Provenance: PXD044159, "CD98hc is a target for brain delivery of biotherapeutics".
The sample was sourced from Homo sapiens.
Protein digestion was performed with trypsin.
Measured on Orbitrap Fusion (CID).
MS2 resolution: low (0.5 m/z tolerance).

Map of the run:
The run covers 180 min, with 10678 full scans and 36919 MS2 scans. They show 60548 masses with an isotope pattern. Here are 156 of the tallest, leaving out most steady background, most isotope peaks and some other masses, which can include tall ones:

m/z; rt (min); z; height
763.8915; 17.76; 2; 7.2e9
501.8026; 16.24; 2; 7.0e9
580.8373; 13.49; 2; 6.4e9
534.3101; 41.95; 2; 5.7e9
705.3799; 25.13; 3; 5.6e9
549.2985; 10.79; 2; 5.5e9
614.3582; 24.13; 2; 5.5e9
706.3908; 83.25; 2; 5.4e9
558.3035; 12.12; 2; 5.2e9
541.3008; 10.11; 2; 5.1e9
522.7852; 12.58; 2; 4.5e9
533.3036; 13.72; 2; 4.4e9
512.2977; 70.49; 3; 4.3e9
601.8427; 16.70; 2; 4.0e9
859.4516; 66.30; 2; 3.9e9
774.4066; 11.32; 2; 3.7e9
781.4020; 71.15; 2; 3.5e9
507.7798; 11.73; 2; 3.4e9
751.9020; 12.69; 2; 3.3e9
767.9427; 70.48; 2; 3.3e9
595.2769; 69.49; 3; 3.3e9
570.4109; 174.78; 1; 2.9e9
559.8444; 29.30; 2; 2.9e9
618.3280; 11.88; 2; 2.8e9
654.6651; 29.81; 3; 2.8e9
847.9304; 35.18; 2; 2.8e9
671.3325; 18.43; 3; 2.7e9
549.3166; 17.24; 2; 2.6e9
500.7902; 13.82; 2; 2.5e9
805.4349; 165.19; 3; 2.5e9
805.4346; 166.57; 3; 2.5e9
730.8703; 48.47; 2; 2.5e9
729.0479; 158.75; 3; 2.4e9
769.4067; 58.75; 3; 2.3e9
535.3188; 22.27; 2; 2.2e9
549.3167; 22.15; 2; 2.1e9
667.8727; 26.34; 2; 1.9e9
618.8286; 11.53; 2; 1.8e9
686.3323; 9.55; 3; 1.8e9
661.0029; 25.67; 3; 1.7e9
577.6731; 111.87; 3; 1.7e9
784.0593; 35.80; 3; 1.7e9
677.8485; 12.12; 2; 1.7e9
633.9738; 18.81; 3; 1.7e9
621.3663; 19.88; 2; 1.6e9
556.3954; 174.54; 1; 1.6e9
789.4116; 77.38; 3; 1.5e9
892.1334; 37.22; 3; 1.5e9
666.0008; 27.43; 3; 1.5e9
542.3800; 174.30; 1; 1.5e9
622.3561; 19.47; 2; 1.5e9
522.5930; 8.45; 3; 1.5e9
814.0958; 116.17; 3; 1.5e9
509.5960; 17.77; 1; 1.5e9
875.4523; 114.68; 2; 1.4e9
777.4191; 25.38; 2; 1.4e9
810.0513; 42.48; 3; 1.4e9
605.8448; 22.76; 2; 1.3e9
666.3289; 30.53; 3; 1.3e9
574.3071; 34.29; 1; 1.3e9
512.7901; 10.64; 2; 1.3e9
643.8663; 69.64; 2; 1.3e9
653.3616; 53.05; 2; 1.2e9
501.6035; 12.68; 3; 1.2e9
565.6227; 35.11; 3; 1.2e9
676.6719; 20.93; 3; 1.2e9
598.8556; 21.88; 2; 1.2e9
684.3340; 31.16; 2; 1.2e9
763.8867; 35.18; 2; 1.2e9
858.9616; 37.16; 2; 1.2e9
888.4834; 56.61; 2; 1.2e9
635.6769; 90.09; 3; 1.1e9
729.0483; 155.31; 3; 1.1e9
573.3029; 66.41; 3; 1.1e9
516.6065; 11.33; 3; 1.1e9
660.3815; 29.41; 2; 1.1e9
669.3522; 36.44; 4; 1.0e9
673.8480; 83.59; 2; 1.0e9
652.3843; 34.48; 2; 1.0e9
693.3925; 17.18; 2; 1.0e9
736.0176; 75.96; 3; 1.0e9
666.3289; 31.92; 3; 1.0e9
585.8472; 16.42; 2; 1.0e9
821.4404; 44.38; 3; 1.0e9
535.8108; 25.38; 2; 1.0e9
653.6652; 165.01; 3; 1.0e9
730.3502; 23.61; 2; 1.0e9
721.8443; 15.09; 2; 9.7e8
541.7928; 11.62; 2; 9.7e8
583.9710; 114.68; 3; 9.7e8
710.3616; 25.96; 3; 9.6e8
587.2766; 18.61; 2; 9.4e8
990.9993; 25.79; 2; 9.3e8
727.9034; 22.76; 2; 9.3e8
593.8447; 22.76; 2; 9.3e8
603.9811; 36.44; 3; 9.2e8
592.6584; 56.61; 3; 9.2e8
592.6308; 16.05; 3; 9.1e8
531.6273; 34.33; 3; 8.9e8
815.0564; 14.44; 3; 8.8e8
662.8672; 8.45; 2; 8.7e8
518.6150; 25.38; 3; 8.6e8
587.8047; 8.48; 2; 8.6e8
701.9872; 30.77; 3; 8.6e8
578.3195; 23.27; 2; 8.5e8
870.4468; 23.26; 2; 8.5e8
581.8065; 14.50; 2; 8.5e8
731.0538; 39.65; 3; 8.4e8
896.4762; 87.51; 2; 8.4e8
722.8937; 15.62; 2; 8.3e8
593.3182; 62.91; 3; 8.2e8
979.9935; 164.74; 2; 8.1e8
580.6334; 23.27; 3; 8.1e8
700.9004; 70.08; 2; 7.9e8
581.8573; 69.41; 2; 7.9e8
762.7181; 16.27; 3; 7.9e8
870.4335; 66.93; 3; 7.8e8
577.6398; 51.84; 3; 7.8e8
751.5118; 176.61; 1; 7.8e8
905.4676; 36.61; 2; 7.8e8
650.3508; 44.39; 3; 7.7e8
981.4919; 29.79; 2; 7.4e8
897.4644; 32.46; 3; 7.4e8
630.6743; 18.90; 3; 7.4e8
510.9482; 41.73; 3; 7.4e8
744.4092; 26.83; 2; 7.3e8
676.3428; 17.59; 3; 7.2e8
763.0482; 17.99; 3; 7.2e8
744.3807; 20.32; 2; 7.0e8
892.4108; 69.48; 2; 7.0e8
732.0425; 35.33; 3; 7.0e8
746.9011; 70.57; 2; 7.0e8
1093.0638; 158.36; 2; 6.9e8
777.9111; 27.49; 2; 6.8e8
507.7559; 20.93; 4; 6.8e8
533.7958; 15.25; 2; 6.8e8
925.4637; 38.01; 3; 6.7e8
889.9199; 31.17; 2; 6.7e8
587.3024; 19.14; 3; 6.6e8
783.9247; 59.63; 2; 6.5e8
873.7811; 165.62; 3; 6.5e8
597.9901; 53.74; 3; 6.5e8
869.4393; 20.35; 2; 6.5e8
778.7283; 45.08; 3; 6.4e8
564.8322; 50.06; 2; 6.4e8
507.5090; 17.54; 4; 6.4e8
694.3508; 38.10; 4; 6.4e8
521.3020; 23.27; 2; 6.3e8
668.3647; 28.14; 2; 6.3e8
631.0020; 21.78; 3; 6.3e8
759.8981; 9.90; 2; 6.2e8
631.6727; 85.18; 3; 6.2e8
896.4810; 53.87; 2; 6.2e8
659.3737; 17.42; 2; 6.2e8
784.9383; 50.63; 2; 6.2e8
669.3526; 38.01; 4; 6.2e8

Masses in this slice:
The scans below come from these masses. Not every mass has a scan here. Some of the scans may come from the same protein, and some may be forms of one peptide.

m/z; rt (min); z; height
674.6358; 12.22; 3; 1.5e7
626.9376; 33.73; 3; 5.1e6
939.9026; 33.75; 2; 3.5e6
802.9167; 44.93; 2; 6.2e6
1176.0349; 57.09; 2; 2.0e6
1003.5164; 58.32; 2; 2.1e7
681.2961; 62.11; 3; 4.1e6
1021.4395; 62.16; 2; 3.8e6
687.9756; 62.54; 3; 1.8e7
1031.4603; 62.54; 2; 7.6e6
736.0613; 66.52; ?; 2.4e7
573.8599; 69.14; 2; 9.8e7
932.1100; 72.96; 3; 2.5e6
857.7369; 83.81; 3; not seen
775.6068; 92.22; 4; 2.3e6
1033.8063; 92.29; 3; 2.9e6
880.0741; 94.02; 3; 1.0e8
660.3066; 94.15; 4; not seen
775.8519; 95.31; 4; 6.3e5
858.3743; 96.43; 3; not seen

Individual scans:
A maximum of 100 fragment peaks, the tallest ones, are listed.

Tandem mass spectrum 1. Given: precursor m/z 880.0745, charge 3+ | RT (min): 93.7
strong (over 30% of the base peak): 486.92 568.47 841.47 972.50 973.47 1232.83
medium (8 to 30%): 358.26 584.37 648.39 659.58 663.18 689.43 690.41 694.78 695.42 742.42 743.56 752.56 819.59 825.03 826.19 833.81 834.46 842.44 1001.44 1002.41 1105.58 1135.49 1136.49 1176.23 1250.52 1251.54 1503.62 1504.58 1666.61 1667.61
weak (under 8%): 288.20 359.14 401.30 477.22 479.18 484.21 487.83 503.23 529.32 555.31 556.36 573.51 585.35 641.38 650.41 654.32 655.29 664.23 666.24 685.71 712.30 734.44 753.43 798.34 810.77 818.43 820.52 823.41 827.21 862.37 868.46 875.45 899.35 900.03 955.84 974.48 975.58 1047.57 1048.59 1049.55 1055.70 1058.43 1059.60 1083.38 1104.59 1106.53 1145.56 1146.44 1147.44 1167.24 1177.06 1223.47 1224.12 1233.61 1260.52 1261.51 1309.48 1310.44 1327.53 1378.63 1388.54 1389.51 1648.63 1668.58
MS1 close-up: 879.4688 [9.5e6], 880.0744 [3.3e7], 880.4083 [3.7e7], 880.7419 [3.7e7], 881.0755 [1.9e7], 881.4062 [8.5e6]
Fragment ions:
m/z 288.20: y2
m/z 358.26: b2
m/z 359.14: b2 isotope
m/z 401.30: y3
m/z 486.92: y8++
m/z 529.32: y4
m/z 568.47: y9++
m/z 584.37: b4
m/z 585.35: b4 isotope
m/z 641.38: b5
m/z 659.58: b12++
m/z 689.43: y5
m/z 690.41: y5 isotope
m/z 694.78: b13++
m/z 742.42: b6
m/z 743.56: b14-H2O++
m/z 752.56: b14++
m/z 818.43: y6
m/z 819.59: y15++
m/z 823.41: b7-H2O
m/z 825.03: b15-H2O++
m/z 833.81: b15++
m/z 841.47: b7
m/z 842.44: b7 isotope
m/z 875.45: y7
m/z 899.35: y16++
m/z 972.50: y8
m/z 973.47: y8 isotope
m/z 1001.44: b8
m/z 1002.41: b8 isotope
m/z 1058.43: b9
m/z 1135.49: y9
m/z 1136.49: y9 isotope
m/z 1145.56: b10
m/z 1176.23: b21++
m/z 1232.83: b22++
m/z 1250.52: y10
m/z 1251.54: y10 isotope
m/z 1260.52: b11
m/z 1261.51: b11 isotope
m/z 1378.63: y12
m/z 1388.54: b13
m/z 1389.51: b13 isotope
m/z 1503.62: b14
m/z 1504.58: b14 isotope
m/z 1648.63: b15-H2O
m/z 1666.61: b15
m/z 1667.61: b15 isotope
Candidates, best first: {"(+229.16)-GAPEGTVC(+57.02)GSDGADYPGEC(+57.02)QLLR": "99%"}

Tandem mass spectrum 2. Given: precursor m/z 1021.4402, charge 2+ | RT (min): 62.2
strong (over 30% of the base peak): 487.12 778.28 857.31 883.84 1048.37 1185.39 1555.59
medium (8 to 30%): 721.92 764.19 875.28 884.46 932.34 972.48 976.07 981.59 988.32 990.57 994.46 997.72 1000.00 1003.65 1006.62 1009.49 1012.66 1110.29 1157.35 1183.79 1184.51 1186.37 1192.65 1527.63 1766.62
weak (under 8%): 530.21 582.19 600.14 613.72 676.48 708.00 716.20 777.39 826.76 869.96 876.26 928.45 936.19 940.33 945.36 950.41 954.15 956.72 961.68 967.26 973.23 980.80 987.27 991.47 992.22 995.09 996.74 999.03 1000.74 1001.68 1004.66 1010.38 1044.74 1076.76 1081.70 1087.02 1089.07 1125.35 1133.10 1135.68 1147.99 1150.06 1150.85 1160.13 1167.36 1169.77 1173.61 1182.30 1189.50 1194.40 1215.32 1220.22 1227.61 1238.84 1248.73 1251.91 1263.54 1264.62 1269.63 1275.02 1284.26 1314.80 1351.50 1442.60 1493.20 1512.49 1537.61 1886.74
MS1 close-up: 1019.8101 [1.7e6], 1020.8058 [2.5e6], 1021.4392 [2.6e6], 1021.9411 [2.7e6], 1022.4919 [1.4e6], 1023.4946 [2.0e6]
Fragment ions:
m/z 487.12: y4
m/z 530.21: b4
m/z 582.19: y5-H2O
m/z 600.14: y5
m/z 721.92: b12++
m/z 778.28: b13++
m/z 857.31: y7
m/z 883.84: b15++
m/z 932.34: b16++
m/z 994.46: y8
m/z 1012.66: precursor-H2O++
m/z 1048.37: b9
m/z 1167.36: b10-H2O
m/z 1185.39: b10
m/z 1186.37: b10 isotope
m/z 1442.60: b12
m/z 1512.49: y13
m/z 1527.63: a13
m/z 1537.61: b13-H2O
m/z 1555.59: b13
m/z 1766.62: b15
Candidates, best first: {"(+229.16)-GSGVGEC(+57.02)GDHPC(+57.02)LPNPC(+57.02)": "99%"}

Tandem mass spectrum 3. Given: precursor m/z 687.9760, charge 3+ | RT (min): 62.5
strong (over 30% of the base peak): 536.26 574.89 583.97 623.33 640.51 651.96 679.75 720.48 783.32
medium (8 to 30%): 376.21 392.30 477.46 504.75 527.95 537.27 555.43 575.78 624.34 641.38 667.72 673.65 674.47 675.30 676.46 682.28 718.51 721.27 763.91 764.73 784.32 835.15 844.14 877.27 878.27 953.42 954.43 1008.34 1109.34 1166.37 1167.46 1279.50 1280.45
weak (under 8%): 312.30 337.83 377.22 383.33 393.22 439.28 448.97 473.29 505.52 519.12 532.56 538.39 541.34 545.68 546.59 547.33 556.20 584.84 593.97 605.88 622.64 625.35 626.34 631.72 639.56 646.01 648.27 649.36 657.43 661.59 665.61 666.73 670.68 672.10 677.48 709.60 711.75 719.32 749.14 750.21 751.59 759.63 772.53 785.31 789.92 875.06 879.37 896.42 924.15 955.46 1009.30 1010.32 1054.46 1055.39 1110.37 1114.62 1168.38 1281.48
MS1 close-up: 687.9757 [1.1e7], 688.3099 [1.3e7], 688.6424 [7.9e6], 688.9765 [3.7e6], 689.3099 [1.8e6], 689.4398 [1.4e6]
Fragment ions:
m/z 376.21: y1
m/z 377.22: y1 isotope
m/z 392.30: y4++
m/z 477.46: y6++
m/z 504.75: b6++
m/z 527.95: y7++
m/z 536.26: y2
m/z 537.27: y2 isotope
m/z 555.43: b7++
m/z 574.89: b8-H2O++
m/z 583.97: b8++
m/z 623.33: y3
m/z 624.34: y3 isotope
m/z 640.51: b9++
m/z 657.43: y9++
m/z 682.28: precursor-H2O+++
m/z 720.48: b10++
m/z 749.14: b4
m/z 763.91: b11++
m/z 783.32: y4
m/z 784.32: y4 isotope
m/z 844.14: b12++
m/z 877.27: b5
m/z 896.42: y5
m/z 953.42: y6
m/z 954.43: y6 isotope
m/z 1008.34: b6
m/z 1009.30: b6 isotope
m/z 1054.46: y7
m/z 1055.39: y7 isotope
m/z 1109.34: b7
m/z 1110.37: b7 isotope
m/z 1166.37: b8
m/z 1279.50: b9
Candidates, best first: {"(+229.16)-DDC(+57.02)EQMTGLC(+57.02)SC(+57.02)K(+229.16)": "99%"}

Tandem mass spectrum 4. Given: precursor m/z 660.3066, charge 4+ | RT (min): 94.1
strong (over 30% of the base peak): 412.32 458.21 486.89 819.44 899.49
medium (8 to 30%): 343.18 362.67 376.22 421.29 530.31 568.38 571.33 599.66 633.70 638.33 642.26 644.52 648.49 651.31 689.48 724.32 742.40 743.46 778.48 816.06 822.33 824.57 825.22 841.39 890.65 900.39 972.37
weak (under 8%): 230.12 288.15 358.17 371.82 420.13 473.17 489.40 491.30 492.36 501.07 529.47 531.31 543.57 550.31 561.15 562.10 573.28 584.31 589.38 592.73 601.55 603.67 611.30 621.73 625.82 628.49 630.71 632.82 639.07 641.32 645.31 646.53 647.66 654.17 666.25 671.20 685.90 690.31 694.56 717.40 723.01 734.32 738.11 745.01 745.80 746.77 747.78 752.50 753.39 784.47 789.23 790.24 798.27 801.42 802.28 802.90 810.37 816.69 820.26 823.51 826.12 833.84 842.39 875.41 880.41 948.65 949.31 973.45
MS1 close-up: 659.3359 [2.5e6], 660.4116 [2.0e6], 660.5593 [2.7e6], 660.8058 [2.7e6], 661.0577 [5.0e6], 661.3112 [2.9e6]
Same neutral mass as scan 1, at another charge and at about the same time. Shared peaks include scan 1's y2, y5, y7, y8, y8++, y9++, y15++ and y16++.
Fragment ions:
m/z 288.15: y2
m/z 358.17: b2
m/z 486.89: y8++
m/z 568.38: y9++
m/z 584.31: b4
m/z 641.32: b5
m/z 689.48: y5
m/z 690.31: y5 isotope
m/z 724.32: b6-H2O
m/z 742.40: b6
m/z 743.46: b14-H2O++
m/z 819.44: y15++
m/z 841.39: b7
m/z 842.39: b7 isotope
m/z 875.41: y7
m/z 899.49: y16++
m/z 972.37: y8
m/z 973.45: y8 isotope
Candidates, best first: {"(+229.16)-GAPEGTVC(+57.02)GSDGADYPGEC(+57.02)QLLR": "99%"}

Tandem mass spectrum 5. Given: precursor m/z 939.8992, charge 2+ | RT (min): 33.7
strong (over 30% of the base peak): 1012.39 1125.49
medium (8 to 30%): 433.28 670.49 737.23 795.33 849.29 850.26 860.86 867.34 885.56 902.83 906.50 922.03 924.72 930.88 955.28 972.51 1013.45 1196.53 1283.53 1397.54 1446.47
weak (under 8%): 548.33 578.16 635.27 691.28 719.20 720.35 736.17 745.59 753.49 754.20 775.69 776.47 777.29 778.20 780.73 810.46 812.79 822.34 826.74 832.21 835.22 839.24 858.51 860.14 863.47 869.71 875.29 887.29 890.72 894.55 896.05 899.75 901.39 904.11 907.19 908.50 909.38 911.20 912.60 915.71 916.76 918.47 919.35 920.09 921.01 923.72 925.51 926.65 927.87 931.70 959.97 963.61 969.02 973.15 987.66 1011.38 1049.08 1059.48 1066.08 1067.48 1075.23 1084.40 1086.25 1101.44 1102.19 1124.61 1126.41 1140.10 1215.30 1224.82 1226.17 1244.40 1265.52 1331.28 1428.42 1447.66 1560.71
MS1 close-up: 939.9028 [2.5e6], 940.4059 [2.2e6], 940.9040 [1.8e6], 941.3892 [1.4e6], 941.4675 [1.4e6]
Fragment ions:
m/z 433.28: y2
m/z 548.33: y3
m/z 578.16: b5-H2O
m/z 635.27: y4
m/z 736.17: b7-H2O
m/z 737.23: b7-NH3
m/z 754.20: b7
m/z 795.33: y5
m/z 849.29: b8-H2O
m/z 850.26: b8-NH3
m/z 860.86: y13++
m/z 867.34: b8
m/z 930.88: precursor-H2O++
m/z 955.28: y6
m/z 1012.39: y7
m/z 1013.45: y7 isotope
m/z 1084.40: b10
m/z 1125.49: y8
m/z 1126.41: y8 isotope
m/z 1196.53: y9
m/z 1244.40: b11
m/z 1265.52: y10-H2O
m/z 1283.53: y10
m/z 1397.54: y11
m/z 1428.42: b13-H2O
m/z 1446.47: b13
m/z 1447.66: b13 isotope
m/z 1560.71: y12
Candidates, best first: {"ASC(+57.02)YNSALGC(+57.02)C(+57.02)SDGK(+229.16)": "99%"}

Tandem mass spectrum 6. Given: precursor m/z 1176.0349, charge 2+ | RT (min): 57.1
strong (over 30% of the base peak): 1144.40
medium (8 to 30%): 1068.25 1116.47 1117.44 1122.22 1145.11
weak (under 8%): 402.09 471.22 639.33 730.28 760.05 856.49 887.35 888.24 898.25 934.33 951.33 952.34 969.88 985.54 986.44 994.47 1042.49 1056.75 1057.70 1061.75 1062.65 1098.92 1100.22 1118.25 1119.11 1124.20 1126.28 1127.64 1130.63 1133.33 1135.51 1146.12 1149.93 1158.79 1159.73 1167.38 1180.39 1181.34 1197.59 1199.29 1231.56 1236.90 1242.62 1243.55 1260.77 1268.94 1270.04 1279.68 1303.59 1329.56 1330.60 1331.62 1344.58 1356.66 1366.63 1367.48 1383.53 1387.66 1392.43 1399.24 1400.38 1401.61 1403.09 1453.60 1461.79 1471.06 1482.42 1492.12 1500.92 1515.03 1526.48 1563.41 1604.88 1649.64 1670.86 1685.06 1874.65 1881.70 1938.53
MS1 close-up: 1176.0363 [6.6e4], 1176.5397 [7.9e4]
Fragment ions:
m/z 951.33: y8
m/z 952.34: y8 isotope
m/z 985.54: b8
m/z 986.44: b8 isotope
m/z 1242.62: b11
m/z 1243.55: b11 isotope
m/z 1329.56: b12
m/z 1330.60: b12 isotope
Candidates, best first: {"(+229.16)-ALGPAGC(+57.02)EADASAPATC(+57.02)AEM(+15.99)R": "90%"}

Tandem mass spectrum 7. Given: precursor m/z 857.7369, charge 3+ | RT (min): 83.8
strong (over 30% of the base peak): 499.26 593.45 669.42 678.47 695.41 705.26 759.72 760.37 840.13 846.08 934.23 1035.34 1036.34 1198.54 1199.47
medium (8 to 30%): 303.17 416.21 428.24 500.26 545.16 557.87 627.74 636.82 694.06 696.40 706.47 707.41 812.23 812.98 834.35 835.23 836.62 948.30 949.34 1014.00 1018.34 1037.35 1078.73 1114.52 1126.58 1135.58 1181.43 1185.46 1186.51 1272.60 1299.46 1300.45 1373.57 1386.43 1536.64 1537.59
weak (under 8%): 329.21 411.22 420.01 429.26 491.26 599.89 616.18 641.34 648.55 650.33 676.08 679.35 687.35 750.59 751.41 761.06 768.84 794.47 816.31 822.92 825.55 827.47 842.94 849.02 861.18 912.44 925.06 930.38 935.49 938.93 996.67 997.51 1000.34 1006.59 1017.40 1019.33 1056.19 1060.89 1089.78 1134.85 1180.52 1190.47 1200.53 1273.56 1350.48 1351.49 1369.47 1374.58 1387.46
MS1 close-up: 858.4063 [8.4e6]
Fragment ions:
m/z 303.17: y2
m/z 329.21: b1
m/z 416.21: y3
m/z 428.24: b2
m/z 429.26: b2 isotope
m/z 499.26: b3
m/z 500.26: b3 isotope
m/z 545.16: y4
m/z 557.87: b9++
m/z 593.45: b10++
m/z 599.89: y9++
m/z 627.74: b11-H2O++
m/z 636.82: b11++
m/z 650.33: y10++
m/z 678.47: b12-H2O++
m/z 694.06: y11++
m/z 695.41: b5
m/z 696.40: b5 isotope
m/z 705.26: y5
m/z 759.72: b13-H2O++
m/z 768.84: b13++
m/z 812.23: b14++
m/z 816.31: y6-H2O
m/z 827.47: a6
m/z 834.35: y6
m/z 835.23: y6 isotope
m/z 912.44: b7
m/z 934.23: b16++
m/z 938.93: y16++
m/z 948.30: y7
m/z 949.34: y7 isotope
m/z 1014.00: b17++
m/z 1017.40: y8-H2O
m/z 1018.34: y8-NH3
m/z 1019.33: y8-NH3 isotope
m/z 1035.34: y8
m/z 1036.34: y8 isotope
m/z 1078.73: b18++
m/z 1114.52: b9
m/z 1180.52: y9-H2O
m/z 1181.43: y9-NH3
m/z 1185.46: b10
m/z 1186.51: b10 isotope
m/z 1198.54: y9
m/z 1199.47: b20++
m/z 1272.60: b11
m/z 1273.56: b11 isotope
m/z 1299.46: y10
m/z 1300.45: y10 isotope
m/z 1369.47: y11-NH3
m/z 1373.57: b12
m/z 1374.58: b12 isotope
m/z 1386.43: y11
m/z 1387.46: y11 isotope
m/z 1536.64: b13
Candidates, best first: {"(+229.16)-VVAPVC(+57.02)GSDASTYSNEC(+57.02)ELQR": "99%"}

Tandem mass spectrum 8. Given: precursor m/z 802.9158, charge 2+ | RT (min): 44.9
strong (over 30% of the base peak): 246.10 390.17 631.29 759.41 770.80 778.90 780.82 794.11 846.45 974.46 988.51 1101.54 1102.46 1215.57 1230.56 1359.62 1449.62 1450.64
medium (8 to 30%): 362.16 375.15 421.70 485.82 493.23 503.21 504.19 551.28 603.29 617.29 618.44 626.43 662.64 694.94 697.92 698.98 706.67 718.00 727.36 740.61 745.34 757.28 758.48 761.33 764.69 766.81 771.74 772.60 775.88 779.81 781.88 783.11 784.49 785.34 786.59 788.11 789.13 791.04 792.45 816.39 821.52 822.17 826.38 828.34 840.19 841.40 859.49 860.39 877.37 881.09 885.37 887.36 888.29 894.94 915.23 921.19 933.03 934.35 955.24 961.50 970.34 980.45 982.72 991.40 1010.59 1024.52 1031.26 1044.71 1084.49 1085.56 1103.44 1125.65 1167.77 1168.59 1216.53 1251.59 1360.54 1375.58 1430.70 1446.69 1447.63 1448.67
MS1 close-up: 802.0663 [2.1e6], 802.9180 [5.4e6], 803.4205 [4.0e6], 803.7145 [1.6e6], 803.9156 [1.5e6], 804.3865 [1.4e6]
Fragment ions:
m/z 246.10: y2
m/z 362.16: a1
m/z 375.15: y3
m/z 390.17: b1
m/z 503.21: b2
m/z 504.19: y4
m/z 603.29: a3
m/z 617.29: y5
m/z 618.44: y5 isotope
m/z 631.29: b3
m/z 727.36: y6-H2O
m/z 745.34: y6
m/z 759.41: b4
m/z 794.11: precursor-H2O++
m/z 828.34: y7-H2O
m/z 846.45: y7
m/z 860.39: b5
m/z 974.46: y8
m/z 988.51: b6
m/z 1084.49: b7-NH3 or y9-H2O
m/z 1101.54: b7
m/z 1102.46: y9
m/z 1103.44: y9 isotope
m/z 1215.57: y10
m/z 1216.53: y10 isotope
m/z 1230.56: b8
m/z 1359.62: b9
m/z 1360.54: b9 isotope
m/z 1430.70: b10
Candidates, best first: {"(+229.16)-C(+57.02)LQQTQIEEAR": "99%"}

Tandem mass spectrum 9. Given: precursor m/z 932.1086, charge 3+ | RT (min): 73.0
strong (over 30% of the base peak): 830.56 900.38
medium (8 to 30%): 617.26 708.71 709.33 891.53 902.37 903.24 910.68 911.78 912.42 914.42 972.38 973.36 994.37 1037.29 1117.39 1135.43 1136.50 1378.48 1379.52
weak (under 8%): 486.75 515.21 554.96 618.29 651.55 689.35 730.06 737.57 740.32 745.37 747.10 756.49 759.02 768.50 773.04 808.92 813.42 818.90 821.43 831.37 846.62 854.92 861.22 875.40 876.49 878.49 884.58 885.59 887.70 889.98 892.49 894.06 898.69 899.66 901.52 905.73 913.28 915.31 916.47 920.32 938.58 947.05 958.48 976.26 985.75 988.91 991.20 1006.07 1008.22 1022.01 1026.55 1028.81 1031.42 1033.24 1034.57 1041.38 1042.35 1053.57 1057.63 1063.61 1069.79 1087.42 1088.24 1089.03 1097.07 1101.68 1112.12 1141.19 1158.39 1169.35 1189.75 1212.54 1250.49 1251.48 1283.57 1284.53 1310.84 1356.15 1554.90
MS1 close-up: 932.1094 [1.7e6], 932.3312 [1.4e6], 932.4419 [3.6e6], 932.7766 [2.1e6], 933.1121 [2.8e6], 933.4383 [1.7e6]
Relative to scan 1, the neutral mass is about 156.10 Da heavier. Recurring here: that scan's y5, y7, y8, y9, y10 and y12. Moved by the same mass, divided by the ion's charge: scan 1's b4 to 740.32 (b5 here), b14++ to 830.56 (b15++ here), b15++ to 911.78 (b16++ here).
Fragment ions:
m/z 689.35: y5
m/z 708.71: b12++
m/z 740.32: b5
m/z 830.56: b15++
m/z 875.40: y7
m/z 911.78: b16++
m/z 972.38: y8
m/z 973.36: y8 isotope
m/z 1117.39: y9-H2O
m/z 1135.43: y9
m/z 1136.50: y9 isotope
m/z 1250.49: y10
m/z 1283.57: b11-H2O
m/z 1378.48: y12
m/z 1379.52: y12 isotope
Candidates, best first: {"(+229.16)-RGAPEGTVC(+57.02)GSDGADYPGEC(+57.02)QLLR": "99%"}

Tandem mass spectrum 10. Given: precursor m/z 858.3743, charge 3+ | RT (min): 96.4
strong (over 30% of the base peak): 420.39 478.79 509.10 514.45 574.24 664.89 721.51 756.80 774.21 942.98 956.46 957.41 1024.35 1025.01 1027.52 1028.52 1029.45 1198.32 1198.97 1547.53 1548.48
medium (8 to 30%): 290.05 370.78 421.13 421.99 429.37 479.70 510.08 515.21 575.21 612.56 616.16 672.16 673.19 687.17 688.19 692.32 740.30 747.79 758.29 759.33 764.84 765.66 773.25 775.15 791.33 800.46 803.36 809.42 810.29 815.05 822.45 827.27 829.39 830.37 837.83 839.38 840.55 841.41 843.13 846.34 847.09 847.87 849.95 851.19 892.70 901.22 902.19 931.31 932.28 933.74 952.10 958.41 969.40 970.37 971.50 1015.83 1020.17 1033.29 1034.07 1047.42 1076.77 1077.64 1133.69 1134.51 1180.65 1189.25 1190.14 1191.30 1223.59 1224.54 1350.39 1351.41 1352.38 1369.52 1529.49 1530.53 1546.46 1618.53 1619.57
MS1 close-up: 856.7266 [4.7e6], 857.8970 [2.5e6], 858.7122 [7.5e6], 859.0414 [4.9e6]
Fragment ions:
m/z 290.05: y2-H2O
m/z 421.99: y3
m/z 478.79: b7++
m/z 509.10: y4
m/z 510.08: y4 isotope
m/z 574.24: b3
m/z 575.21: b3 isotope
m/z 672.16: y5
m/z 692.32: b11++
m/z 740.30: b5-H2O
m/z 758.29: b5
m/z 764.84: b13++ or y14-H2O++
m/z 773.25: y6
m/z 829.39: a6
m/z 839.38: b6-H2O
m/z 931.31: y8
m/z 956.46: b7
m/z 1027.52: b8
m/z 1133.69: b20++
m/z 1198.32: b21++
m/z 1223.59: b10
m/z 1350.39: y12
m/z 1351.41: y12 isotope
m/z 1529.49: y14-NH3
m/z 1530.53: y14-NH3 isotope
m/z 1546.46: y14
Candidates, best first: {"(+229.16)-SPC(+57.02)PSVVAPVC(+57.02)GSDASTYSNEC(+57.02)": "99%"}

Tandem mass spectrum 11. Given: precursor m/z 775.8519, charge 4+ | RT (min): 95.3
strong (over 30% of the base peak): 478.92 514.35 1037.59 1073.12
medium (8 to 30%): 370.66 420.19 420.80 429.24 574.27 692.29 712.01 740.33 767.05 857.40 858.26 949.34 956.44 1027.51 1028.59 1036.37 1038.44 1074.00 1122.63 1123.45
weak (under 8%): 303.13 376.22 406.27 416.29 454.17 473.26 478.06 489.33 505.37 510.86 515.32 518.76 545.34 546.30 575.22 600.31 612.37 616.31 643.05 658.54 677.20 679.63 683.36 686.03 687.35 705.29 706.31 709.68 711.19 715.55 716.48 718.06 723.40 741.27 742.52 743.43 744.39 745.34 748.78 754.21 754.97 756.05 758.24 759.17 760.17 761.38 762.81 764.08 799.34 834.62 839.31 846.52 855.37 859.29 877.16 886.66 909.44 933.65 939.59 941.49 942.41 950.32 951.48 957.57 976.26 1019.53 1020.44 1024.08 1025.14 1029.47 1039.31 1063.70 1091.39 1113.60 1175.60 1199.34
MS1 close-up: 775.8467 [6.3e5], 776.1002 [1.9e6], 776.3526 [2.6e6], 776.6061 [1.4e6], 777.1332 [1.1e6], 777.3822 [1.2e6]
Compared with scan 10, this peptide measures about 527.28 Da heavier. The peaks in common include scan 10's b3, b5, b7, b7++, b8 and b11++. Moved by the same mass: that scan's y3 to 949.34 (y7 here), y4 to 1036.37 (y8 here).
Fragment ions:
m/z 303.13: y2
m/z 416.29: y3
m/z 429.24: b6++
m/z 478.92: b7++
m/z 514.35: b8++
m/z 545.34: y4
m/z 574.27: b3
m/z 575.22: b3 isotope
m/z 692.29: b11++
m/z 705.29: y5
m/z 706.31: y5 isotope
m/z 740.33: b5-H2O
m/z 741.27: b5-H2O isotope
m/z 758.24: b5
m/z 759.17: b5 isotope
m/z 857.40: b6
m/z 858.26: b6 isotope
m/z 949.34: y7
m/z 950.32: y7 isotope
m/z 956.44: b7
m/z 957.57: b7 isotope
m/z 1027.51: b8
m/z 1028.59: y18-H2O++
m/z 1036.37: y8
m/z 1037.59: y18++
m/z 1073.12: y19++
m/z 1122.63: y20++
Candidates, best first: {"(+229.16)-SPC(+57.02)PSVVAPVC(+57.02)GSDASTYSN(+0.98)EC(+57.02)ELQR": "95%"}

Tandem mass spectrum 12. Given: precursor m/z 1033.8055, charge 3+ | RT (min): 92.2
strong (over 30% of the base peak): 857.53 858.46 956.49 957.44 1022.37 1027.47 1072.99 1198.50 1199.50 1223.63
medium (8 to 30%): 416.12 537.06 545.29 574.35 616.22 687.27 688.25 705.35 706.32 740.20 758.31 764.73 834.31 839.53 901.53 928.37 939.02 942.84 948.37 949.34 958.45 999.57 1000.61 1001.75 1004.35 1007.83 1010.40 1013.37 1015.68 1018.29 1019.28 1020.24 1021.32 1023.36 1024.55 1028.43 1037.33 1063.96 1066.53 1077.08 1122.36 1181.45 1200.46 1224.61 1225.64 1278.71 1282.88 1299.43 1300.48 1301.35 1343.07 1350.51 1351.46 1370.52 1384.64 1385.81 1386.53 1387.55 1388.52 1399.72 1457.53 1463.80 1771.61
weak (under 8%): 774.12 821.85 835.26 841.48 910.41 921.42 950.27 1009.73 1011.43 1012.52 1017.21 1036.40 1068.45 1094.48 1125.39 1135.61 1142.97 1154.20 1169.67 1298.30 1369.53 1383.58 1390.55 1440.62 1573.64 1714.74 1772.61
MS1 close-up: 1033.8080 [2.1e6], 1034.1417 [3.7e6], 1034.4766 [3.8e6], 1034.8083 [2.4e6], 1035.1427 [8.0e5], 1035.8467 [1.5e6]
Compared with scan 11, the neutral mass is about 0.98 Da lighter. The peaks in common include that scan's b3, b5, b7, b8, y3, y4 and y5.
Fragment ions:
m/z 416.12: y3
m/z 545.29: y4
m/z 574.35: b3
m/z 687.27: y5-H2O
m/z 705.35: y5
m/z 706.32: y5 isotope
m/z 758.31: b5
m/z 834.31: y6
m/z 835.26: y6 isotope
m/z 857.53: b15++
m/z 939.02: y16++
m/z 948.37: y7
m/z 956.49: b7
m/z 957.44: b7 isotope
m/z 999.57: a8
m/z 1027.47: b8
m/z 1028.43: b8 isotope
m/z 1181.45: y9-NH3
m/z 1198.50: y9
m/z 1199.50: y9 isotope
m/z 1223.63: b10
m/z 1224.61: b10 isotope
m/z 1299.43: y10
m/z 1300.48: y10 isotope
m/z 1369.53: y11-NH3
m/z 1386.53: y11
m/z 1457.53: y12
Candidates, best first: {"(+229.16)-SPC(+57.02)PSVVAPVC(+57.02)GSDASTYSNEC(+57.02)ELQR": "99%"}

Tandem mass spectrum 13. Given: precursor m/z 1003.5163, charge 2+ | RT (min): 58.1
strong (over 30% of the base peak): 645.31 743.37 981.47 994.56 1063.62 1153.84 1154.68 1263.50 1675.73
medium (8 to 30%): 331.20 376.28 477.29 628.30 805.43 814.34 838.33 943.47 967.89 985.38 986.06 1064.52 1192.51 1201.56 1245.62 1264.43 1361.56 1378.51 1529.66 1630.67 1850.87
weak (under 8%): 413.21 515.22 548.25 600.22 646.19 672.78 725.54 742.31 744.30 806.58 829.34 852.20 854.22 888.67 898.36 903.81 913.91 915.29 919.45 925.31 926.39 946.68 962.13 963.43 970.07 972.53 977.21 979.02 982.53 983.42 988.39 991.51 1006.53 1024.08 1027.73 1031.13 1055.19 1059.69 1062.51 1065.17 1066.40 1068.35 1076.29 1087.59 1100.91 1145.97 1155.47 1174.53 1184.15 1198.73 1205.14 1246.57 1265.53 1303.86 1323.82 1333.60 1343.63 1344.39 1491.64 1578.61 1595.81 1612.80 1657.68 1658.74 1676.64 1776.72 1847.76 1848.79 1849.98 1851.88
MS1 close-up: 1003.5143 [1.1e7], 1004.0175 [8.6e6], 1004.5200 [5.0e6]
Fragment ions:
m/z 331.20: b1
m/z 376.28: y1
m/z 477.29: y2
m/z 515.22: b3
m/z 548.25: y3
m/z 628.30: b4
m/z 645.31: y4
m/z 646.19: y4 isotope
m/z 743.37: b5
m/z 744.30: b5 isotope
m/z 805.43: y5
m/z 806.58: y5 isotope
m/z 814.34: b6
m/z 838.33: y14++
m/z 919.45: y6
m/z 943.47: b7
m/z 988.39: y7-H2O
m/z 994.56: precursor-H2O++
m/z 1006.53: y7
m/z 1063.62: y8
m/z 1064.52: y8 isotope
m/z 1087.59: b9
m/z 1174.53: y9-H2O
m/z 1192.51: y9
m/z 1201.56: b10
m/z 1245.62: y10-H2O
m/z 1263.50: y10
m/z 1264.43: y10 isotope
m/z 1333.60: a11
m/z 1343.63: b11-H2O
m/z 1361.56: b11
m/z 1378.51: y11
m/z 1491.64: y12
m/z 1529.66: b13
m/z 1612.80: b14-H2O
m/z 1630.67: b14
m/z 1657.68: y14-H2O
m/z 1675.73: y14
m/z 1676.64: y14 isotope
Candidates, best first: {"(+229.16)-TPSLDAEGSNC(+57.02)PATK(+229.16)": "99%"}

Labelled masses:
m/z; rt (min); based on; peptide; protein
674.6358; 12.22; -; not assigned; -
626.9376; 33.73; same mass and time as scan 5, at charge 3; ASC(+57.02)YNSALGC(+57.02)C(+57.02)SDGK(+229.16); AGRN
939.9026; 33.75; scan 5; ASC(+57.02)YNSALGC(+57.02)C(+57.02)SDGK(+229.16); AGRN
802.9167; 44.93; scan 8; (+229.16)-C(+57.02)LQQTQIEEAR; AGRN
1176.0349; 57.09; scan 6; (+229.16)-ALGPAGC(+57.02)EADASAPATC(+57.02)AEM(+15.99)R; AGRN
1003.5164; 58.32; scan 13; (+229.16)-TPSLDAEGSNC(+57.02)PATK(+229.16); AGRN
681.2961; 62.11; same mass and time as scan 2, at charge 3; (+229.16)-GSGVGEC(+57.02)GDHPC(+57.02)LPNPC(+57.02); AGRN
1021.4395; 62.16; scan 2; (+229.16)-GSGVGEC(+57.02)GDHPC(+57.02)LPNPC(+57.02); AGRN
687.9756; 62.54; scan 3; (+229.16)-DDC(+57.02)EQMTGLC(+57.02)SC(+57.02)K(+229.16); AGRN
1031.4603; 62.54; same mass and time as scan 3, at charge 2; (+229.16)-DDC(+57.02)EQMTGLC(+57.02)SC(+57.02)K(+229.16); AGRN
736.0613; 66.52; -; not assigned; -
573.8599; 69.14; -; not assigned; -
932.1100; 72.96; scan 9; (+229.16)-RGAPEGTVC(+57.02)GSDGADYPGEC(+57.02)QLLR; AGRN
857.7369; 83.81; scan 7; (+229.16)-VVAPVC(+57.02)GSDASTYSNEC(+57.02)ELQR; AGRN
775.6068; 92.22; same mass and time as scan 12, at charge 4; (+229.16)-SPC(+57.02)PSVVAPVC(+57.02)GSDASTYSNEC(+57.02)ELQR; AGRN
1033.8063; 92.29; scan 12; (+229.16)-SPC(+57.02)PSVVAPVC(+57.02)GSDASTYSNEC(+57.02)ELQR; AGRN
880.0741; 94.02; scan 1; (+229.16)-GAPEGTVC(+57.02)GSDGADYPGEC(+57.02)QLLR; AGRN
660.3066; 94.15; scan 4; (+229.16)-GAPEGTVC(+57.02)GSDGADYPGEC(+57.02)QLLR; AGRN
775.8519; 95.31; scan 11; (+229.16)-SPC(+57.02)PSVVAPVC(+57.02)GSDASTYSN(+0.98)EC(+57.02)ELQR; AGRN
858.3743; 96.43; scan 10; (+229.16)-SPC(+57.02)PSVVAPVC(+57.02)GSDASTYSNEC(+57.02); AGRN

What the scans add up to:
- Scans 1, 2, 3, 4, 5, 6, 7, 8, 9, 10, 11, 12 and 13: 11 peptides of Agrin (AGRN, O00468). These scans cover residues 200-225, 277-300, 650-660, 857-869, 885-905, 1103-1132 and 1542-1558 of its 2068 residues.